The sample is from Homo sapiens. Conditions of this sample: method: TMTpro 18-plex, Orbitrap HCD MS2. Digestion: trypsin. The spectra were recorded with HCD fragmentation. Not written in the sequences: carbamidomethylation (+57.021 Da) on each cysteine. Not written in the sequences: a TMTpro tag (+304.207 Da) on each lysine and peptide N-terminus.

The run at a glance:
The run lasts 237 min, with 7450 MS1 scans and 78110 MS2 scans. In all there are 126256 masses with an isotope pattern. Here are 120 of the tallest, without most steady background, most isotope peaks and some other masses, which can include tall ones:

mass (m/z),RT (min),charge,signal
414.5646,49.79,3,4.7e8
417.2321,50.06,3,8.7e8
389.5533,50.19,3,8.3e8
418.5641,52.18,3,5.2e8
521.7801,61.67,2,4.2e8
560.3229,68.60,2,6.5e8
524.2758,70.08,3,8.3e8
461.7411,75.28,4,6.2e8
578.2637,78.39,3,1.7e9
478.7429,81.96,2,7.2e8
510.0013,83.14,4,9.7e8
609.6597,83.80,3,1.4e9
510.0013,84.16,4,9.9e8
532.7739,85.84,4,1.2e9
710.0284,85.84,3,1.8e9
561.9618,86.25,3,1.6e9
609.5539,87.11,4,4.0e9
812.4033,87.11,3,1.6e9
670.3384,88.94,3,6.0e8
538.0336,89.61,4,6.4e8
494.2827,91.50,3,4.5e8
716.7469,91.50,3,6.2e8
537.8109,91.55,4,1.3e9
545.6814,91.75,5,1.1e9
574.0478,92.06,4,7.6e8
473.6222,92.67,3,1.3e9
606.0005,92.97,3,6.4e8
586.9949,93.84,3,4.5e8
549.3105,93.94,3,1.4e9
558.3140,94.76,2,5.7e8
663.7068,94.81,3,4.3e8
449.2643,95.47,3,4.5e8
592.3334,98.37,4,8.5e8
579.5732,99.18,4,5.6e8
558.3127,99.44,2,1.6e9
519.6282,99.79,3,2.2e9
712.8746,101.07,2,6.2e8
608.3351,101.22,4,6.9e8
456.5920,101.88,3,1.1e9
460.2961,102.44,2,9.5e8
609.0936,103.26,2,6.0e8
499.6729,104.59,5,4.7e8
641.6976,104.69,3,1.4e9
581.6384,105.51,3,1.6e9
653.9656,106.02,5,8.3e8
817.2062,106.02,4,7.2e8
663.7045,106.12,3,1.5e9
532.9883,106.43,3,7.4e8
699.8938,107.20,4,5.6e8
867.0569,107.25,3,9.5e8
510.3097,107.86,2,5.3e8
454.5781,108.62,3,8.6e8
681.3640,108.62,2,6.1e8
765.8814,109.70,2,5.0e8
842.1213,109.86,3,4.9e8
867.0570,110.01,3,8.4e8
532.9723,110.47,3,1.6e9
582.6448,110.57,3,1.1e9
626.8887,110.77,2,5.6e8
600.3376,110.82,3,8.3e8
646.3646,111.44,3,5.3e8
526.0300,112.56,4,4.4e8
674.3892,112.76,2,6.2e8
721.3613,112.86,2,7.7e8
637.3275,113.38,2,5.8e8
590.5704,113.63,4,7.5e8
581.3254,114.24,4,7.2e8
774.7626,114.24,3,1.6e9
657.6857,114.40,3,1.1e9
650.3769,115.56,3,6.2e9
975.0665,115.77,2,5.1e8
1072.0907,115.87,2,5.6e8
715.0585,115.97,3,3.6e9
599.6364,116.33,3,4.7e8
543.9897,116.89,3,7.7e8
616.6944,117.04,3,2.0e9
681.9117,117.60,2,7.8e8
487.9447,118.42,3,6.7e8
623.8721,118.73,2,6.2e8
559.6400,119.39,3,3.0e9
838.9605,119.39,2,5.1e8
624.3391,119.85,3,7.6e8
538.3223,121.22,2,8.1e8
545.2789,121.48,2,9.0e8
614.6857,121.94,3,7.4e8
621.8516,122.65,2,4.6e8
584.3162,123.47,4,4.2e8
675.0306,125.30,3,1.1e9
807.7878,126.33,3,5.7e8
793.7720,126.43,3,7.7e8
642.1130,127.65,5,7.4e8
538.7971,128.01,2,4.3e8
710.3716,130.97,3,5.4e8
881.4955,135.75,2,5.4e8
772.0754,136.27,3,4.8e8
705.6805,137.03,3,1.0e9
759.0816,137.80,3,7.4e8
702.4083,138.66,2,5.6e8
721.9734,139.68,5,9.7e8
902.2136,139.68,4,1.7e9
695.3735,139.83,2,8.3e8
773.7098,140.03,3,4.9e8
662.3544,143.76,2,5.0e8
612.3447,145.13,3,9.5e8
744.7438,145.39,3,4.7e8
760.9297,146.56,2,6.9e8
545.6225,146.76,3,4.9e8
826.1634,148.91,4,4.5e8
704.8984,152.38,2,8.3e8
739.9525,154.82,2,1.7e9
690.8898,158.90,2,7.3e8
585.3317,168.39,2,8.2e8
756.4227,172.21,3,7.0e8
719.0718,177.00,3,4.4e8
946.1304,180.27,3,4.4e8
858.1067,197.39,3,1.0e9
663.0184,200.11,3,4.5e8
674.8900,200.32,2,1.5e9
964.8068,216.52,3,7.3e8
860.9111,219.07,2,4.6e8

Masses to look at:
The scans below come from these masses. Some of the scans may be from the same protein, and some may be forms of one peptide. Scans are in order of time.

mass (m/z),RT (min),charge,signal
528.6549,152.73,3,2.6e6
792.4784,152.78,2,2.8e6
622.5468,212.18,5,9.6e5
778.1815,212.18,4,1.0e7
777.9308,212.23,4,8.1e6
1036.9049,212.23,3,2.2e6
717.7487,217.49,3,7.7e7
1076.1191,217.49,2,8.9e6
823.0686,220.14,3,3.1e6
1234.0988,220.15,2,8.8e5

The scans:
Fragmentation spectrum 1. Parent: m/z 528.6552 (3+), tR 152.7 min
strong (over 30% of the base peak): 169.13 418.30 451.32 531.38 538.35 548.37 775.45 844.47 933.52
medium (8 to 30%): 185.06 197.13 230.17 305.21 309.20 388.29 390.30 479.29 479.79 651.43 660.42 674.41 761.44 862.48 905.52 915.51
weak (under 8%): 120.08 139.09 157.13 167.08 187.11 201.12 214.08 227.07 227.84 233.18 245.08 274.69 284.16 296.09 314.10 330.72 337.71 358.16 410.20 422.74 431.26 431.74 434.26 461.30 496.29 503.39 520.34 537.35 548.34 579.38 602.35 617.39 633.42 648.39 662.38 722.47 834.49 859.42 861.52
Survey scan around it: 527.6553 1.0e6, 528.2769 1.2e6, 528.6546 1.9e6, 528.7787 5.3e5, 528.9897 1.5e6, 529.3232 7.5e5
Proposed peptide: LLEDSALSK - 99%
Source protein: SWI/SNF-related matrix-associated actin-dependent regulator of chromatin subfamily D member 1 (SMARCD1, Q96GM5)
Ions assigned: 201.12 (internal LS); 227.07 (internal ED-H2O); 245.08 (internal ED); 305.21 (intact tag); 358.16 (internal LED); 390.30 (a1); 418.30 (b1); 451.32 (y1); 503.39 (a2); 520.34 (y2-H2O); 531.38 (b2); 538.35 (y2); 633.42 (y3-H2O); 651.43 (y3); 660.42 (b3); 722.47 (y4); 775.45 (b4); 834.49 (a5); 844.47 (b5-H2O); 862.48 (b5); 905.52 (a6); 915.51 (b6-H2O); 933.52 (b6)

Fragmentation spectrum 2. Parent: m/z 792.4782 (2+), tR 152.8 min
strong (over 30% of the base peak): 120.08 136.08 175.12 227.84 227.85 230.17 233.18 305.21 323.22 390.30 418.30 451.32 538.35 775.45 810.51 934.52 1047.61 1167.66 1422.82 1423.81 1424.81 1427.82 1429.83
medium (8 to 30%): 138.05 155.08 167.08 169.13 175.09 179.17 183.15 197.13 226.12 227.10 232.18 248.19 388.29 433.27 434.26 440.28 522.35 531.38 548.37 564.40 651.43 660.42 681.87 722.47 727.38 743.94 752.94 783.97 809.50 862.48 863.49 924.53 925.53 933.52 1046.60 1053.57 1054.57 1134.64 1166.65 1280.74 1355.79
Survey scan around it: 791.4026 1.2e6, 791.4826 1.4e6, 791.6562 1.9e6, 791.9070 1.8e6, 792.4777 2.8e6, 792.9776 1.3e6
Same neutral mass as scan 1, in a different charge state and at about the same time. Shared peaks include scan 1's b3, b4, b5, b6, y1, y2, y3 and y4.
Proposed peptide: LLEDSALSK - 99%
Source protein: SWI/SNF-related matrix-associated actin-dependent regulator of chromatin subfamily D member 1 (SMARCD1, Q96GM5)
Ions assigned: 305.21 (intact tag); 390.30 (a1); 418.30 (b1); 451.32 (y1); 531.38 (b2); 538.35 (y2); 651.43 (y3); 660.42 (b3); 722.47 (y4); 775.45 (b4); 809.50 (y5); 810.51 (y5 isotope); 862.48 (b5); 924.53 (y6); 933.52 (b6); 1046.60 (b7); 1053.57 (y7); 1166.65 (y8)

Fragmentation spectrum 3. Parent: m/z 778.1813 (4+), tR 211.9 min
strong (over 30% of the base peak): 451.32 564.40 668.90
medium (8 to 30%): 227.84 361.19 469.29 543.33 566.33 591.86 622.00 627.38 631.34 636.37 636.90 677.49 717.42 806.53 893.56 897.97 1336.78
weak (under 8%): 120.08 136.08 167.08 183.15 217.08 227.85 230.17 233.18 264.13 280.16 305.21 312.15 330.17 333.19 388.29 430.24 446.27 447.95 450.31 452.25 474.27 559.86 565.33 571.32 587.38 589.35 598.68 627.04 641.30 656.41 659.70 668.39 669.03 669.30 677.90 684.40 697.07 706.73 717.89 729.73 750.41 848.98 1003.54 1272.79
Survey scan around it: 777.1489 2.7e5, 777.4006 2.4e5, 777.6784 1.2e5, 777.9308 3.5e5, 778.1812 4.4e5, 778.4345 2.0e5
Proposed peptide: M[Oxidation]LGQKAT[Phospho]PPPS[Phospho]PLLSELLK selected as M+1 - 99%
Source protein: Isoform 2 of Bromodomain-containing protein 8 (BRD8, Q9H0E9-2) (or a close relative)
Ions assigned: 217.08 (internal SE); 305.21 (intact tag); 312.15 (internal LSE-H2O); 330.17 (internal LSE); 451.32 (y1); 452.25 (b1); 564.40 (y2); 565.33 (b2); 591.86 (b5^2); 627.38 (b6^2); 668.90 (b7-H3PO4^2); 669.30 (internal PPPS[Phospho]PL); 677.49 (y3); 717.42 (b8-H3PO4^2); 717.89 (b7^2); 750.41 (b4); 806.53 (y4); 893.56 (y5); 897.97 (b11-H3PO4^2); 1336.78 (b7-H3PO4)

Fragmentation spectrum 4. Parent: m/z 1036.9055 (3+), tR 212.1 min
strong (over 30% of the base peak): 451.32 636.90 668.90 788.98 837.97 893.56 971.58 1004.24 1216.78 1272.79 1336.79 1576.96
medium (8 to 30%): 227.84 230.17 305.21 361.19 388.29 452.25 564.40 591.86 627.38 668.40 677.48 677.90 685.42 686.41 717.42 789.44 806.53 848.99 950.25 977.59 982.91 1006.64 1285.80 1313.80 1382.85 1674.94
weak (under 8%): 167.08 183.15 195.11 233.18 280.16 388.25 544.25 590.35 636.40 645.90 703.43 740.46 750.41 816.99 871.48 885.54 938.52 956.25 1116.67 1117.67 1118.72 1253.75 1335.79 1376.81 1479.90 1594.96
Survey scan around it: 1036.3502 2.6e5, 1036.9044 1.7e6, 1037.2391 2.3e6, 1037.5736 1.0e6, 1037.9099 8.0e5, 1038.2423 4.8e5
Proposed peptide: M[Oxidation]LGQKAT[Phospho]PPPS[Phospho]PLLSELLK - 99%
Source protein: Isoform 2 of Bromodomain-containing protein 8 (BRD8, Q9H0E9-2) (or a close relative)
Ions assigned: 195.11 (internal PP); 305.21 (intact tag); 451.32 (y1); 452.25 (b1); 564.40 (y2); 591.86 (b5^2); 627.38 (b6^2); 668.90 (b7-H3PO4^2); 677.48 (y3); 686.41 (b4-CH4SO); 717.42 (b8-H3PO4^2); 740.46 (y11-H3PO4^2); 750.41 (b4); 788.98 (y12-H3PO4^2); 789.44 (y11^2); 806.53 (y4); 837.97 (y12^2); 893.56 (y5); 1004.24 (parent-H3PO4^3); 1006.64 (y6); 1118.72 (b5-CH4SO); 1216.78 (y8); 1253.75 (b6); 1285.80 (y9-H3PO4); 1336.79 (b7-H3PO4); 1382.85 (y10-H3PO4); 1479.90 (y11-H3PO4); 1576.96 (y12-H3PO4); 1674.94 (y12)

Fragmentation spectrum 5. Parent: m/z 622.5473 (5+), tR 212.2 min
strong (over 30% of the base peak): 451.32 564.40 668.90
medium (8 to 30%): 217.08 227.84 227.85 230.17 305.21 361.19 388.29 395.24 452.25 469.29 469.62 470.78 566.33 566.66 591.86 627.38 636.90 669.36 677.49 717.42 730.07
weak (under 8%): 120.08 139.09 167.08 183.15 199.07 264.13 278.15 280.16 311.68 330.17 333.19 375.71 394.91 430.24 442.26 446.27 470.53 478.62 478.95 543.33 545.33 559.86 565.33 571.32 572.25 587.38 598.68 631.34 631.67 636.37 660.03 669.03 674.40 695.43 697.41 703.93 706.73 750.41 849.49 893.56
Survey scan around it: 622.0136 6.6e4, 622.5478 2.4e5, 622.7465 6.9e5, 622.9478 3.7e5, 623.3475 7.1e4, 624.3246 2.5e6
The same neutral mass as scan 4, at another charge and at about the same time. The peaks in common include that scan's b1, b4, b5^2, b6^2, y1, y2, y3 and y5.
Proposed peptide: M[Oxidation]LGQKAT[Phospho]PPPS[Phospho]PLLSELLK - 98%
Source protein: Isoform 2 of Bromodomain-containing protein 8 (BRD8, Q9H0E9-2) (or a close relative)
Ions assigned: 199.07 (internal SE-H2O); 217.08 (internal SE); 305.21 (intact tag); 330.17 (internal LSE); 451.32 (y1); 452.25 (b1); 564.40 (y2); 565.33 (b2); 572.25 (internal PPS[Phospho]PL); 591.86 (b5^2); 627.38 (b6^2); 668.90 (b7-H3PO4^2); 677.49 (y3); 717.42 (b8-H3PO4^2); 750.41 (b4); 893.56 (y5)

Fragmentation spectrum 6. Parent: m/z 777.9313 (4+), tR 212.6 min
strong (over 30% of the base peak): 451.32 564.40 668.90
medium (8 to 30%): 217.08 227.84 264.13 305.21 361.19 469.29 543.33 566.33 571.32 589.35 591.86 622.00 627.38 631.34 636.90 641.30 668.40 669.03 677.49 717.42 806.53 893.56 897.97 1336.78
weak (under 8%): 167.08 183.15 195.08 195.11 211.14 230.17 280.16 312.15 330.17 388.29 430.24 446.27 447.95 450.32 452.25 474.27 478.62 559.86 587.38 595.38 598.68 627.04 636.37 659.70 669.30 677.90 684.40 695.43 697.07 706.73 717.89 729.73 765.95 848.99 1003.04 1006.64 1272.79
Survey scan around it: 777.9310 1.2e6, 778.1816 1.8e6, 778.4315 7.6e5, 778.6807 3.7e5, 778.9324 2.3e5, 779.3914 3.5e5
The same neutral mass as scan 4, in a different charge state. Shared peaks include that scan's b5^2, b6^2, y1, y2, y3, y4, y5 and y6.
Proposed peptide: M[Oxidation]LGQKAT[Phospho]PPPS[Phospho]PLLSELLK - 99%
Source protein: Isoform 2 of Bromodomain-containing protein 8 (BRD8, Q9H0E9-2) (or a close relative)
Ions assigned: 183.15 (internal PL-CO); 195.11 (internal PP); 211.14 (internal PL); 217.08 (internal SE); 305.21 (intact tag); 312.15 (internal LSE-H2O); 330.17 (internal LSE); 451.32 (y1); 452.25 (b1); 564.40 (y2); 591.86 (b5^2); 627.38 (b6^2); 668.90 (b7-H3PO4^2); 669.30 (internal PPPS[Phospho]PL); 677.49 (y3); 717.42 (b8-H3PO4^2); 717.89 (b7^2); 765.95 (b9-H3PO4^2); 806.53 (y4); 893.56 (y5); 897.97 (b11-H3PO4^2); 1003.04 (b13-H3PO4^2); 1006.64 (y6); 1336.78 (b7-H3PO4)

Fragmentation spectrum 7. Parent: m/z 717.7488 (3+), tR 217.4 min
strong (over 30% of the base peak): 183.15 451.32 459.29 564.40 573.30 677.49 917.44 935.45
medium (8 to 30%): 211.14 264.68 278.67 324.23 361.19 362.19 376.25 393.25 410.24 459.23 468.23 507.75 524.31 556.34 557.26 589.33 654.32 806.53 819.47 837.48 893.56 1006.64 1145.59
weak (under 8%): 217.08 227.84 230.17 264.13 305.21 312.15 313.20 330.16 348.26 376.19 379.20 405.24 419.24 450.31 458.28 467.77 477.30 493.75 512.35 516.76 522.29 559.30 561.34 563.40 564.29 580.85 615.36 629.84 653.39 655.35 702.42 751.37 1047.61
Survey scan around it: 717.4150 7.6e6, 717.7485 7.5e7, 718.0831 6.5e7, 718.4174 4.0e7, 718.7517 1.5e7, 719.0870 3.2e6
Against scan 4, this peptide measures about 957.47 Da lighter. The peaks in common include scan 4's y1, y2, y3, y4, y5 and y6.
Proposed peptide: AT[Phospho]PPPSPLLSELLK - 99%
Source protein: Isoform 2 of Bromodomain-containing protein 8 (BRD8, Q9H0E9-2) (or a close relative)
Ions assigned: 183.15 (internal PL-CO); 211.14 (internal PL); 217.08 (internal SE); 305.21 (intact tag); 312.15 (internal LSE-H2O); 324.23 (internal PLL); 330.16 (internal LSE); 348.26 (a1); 376.25 (b1); 379.20 (internal PPPS); 451.32 (y1); 459.29 (b2-H3PO4); 556.34 (b3-H3PO4); 557.26 (b2); 564.40 (y2); 589.33 (internal PPPSPL); 653.39 (b4-H3PO4); 654.32 (b3); 677.49 (y3); 751.37 (b4); 806.53 (y4); 837.48 (b6-H3PO4); 893.56 (y5); 917.44 (b6-H2O); 935.45 (b6); 1006.64 (y6); 1047.61 (b8-H3PO4); 1145.59 (b8)

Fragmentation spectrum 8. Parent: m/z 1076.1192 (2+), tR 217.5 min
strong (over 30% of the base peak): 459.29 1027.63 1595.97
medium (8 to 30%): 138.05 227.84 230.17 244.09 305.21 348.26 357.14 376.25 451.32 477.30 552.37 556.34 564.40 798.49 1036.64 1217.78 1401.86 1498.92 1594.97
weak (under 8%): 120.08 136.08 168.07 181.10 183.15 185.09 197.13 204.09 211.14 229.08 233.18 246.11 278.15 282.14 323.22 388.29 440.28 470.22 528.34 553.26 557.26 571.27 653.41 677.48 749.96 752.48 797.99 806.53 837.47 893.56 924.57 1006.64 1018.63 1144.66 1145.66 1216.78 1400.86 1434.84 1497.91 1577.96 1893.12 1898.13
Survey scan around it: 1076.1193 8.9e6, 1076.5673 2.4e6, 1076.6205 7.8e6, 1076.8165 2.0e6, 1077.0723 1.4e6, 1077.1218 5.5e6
The same neutral mass as scan 7, at another charge and at about the same time. The peaks in common include that scan's b1, b2, y1, y2, y3, y4, y5 and y6.
Proposed peptide: AT[Phospho]PPPSPLLSELLK - 99%
Source protein: Isoform 2 of Bromodomain-containing protein 8 (BRD8, Q9H0E9-2) (or a close relative)
Ions assigned: 282.14 (internal PPS); 305.21 (intact tag); 348.26 (a1); 376.25 (b1); 451.32 (y1); 459.29 (b2-H3PO4); 556.34 (b3-H3PO4); 557.26 (b2); 564.40 (y2); 677.48 (y3); 797.99 (y12^2); 806.53 (y4); 837.47 (b6-H3PO4); 893.56 (y5); 1006.64 (y6); 1216.78 (y8); 1217.78 (y8 isotope); 1400.86 (y10); 1497.91 (y11); 1594.97 (y12)

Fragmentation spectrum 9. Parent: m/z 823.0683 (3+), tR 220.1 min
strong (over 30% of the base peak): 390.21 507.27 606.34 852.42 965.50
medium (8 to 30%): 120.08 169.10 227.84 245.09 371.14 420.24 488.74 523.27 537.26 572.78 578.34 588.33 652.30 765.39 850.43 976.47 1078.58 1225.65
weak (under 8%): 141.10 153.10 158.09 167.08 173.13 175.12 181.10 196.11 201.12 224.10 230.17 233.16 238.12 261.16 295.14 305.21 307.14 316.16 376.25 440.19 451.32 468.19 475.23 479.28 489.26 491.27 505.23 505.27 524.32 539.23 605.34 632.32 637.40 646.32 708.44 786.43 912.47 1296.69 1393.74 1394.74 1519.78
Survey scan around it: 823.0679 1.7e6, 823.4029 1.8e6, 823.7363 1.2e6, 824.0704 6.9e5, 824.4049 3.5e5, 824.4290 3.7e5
Proposed peptide: DSVPM[Oxidation]GS[Phospho]PAFLLSLFDGGTR - 99%
Source protein: Isoform 2 of Bromodomain-containing protein 8 (BRD8, Q9H0E9-2)
Ions assigned: 120.08 (Imm-F); 141.10 (internal PA-CO); 158.09 (y1-NH3); 169.10 (internal PA); 173.13 (internal LS-CO); 175.12 (y1); 201.12 (internal LS); 233.16 (internal FL-CO); 245.09 (internal PM[Oxidation]); 261.16 (internal FL); 305.21 (intact tag); 316.16 (internal PAF); 390.21 (y4); 420.24 (b1); 479.28 (a2); 489.26 (b2-H2O); 505.23 (y5); 507.27 (b2); 578.34 (a3); 588.33 (b3-H2O); 606.34 (b3); 652.30 (y6); 765.39 (y7); 786.43 (b5-CH4SO); 850.43 (b5); 852.42 (y8); 965.50 (y9); 976.47 (b7-H3PO4); 1078.58 (y10); 1225.65 (y11); 1296.69 (y12); 1393.74 (y13); 1394.74 (y13 isotope); 1519.78 (y15-H3PO4)

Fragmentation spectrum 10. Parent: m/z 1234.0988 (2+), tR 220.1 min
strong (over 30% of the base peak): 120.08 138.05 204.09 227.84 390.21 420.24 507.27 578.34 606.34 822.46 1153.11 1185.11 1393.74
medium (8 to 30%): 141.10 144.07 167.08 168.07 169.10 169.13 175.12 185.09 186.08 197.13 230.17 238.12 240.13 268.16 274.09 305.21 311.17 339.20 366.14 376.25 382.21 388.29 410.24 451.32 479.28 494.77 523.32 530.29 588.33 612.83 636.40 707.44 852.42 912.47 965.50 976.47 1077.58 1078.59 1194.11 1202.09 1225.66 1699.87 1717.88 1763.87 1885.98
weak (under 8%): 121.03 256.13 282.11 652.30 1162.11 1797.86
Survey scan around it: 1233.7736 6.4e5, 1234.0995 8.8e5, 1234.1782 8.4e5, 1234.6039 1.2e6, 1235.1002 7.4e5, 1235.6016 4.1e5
Same neutral mass as scan 9, at another charge and at about the same time. Shared peaks include scan 9's y1, y4, y6, y8, y9, y10, y11 and y13.
Proposed peptide: DSVPM[Oxidation]GS[Phospho]PAFLLSLFDGGTR - 99%
Source protein: Isoform 2 of Bromodomain-containing protein 8 (BRD8, Q9H0E9-2)
Ions assigned: 120.08 (Imm-F); 175.12 (y1); 305.21 (intact tag); 390.21 (y4); 420.24 (b1); 479.28 (a2); 507.27 (b2); 578.34 (a3); 588.33 (b3-H2O); 606.34 (b3); 652.30 (y6); 852.42 (y8); 965.50 (y9); 976.47 (b7-H3PO4); 1078.59 (y10); 1185.11 (parent-H3PO4^2); 1202.09 (parent-CH4SO^2); 1225.66 (y11); 1393.74 (y13); 1763.87 (y17-H3PO4); 1797.86 (y17-CH4SO)

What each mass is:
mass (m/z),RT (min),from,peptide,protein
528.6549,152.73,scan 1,LLEDSALSK,SMARCD1
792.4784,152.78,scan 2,LLEDSALSK,SMARCD1
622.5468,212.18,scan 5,M[Oxidation]LGQKAT[Phospho]PPPS[Phospho]PLLSELLK,BRD8 (or a close relative)
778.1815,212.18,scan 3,M[Oxidation]LGQKAT[Phospho]PPPS[Phospho]PLLSELLK selected as M+1,BRD8 (or a close relative)
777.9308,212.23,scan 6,M[Oxidation]LGQKAT[Phospho]PPPS[Phospho]PLLSELLK,BRD8 (or a close relative)
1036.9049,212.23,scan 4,M[Oxidation]LGQKAT[Phospho]PPPS[Phospho]PLLSELLK,BRD8 (or a close relative)
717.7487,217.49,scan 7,AT[Phospho]PPPSPLLSELLK,BRD8 (or a close relative)
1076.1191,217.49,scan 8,AT[Phospho]PPPSPLLSELLK,BRD8 (or a close relative)
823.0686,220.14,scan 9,DSVPM[Oxidation]GS[Phospho]PAFLLSLFDGGTR,BRD8
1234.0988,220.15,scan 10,DSVPM[Oxidation]GS[Phospho]PAFLLSLFDGGTR,BRD8

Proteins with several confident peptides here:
- Scans 3, 4, 5, 6, 7, 8, 9 and 10: 3 peptides of Isoform 2 of Bromodomain-containing protein 8 (BRD8, Q9H0E9-2). These scans cover residues 258-276 and 918-937 of its 951 residues. 2 of the peptides could also come from a close relative.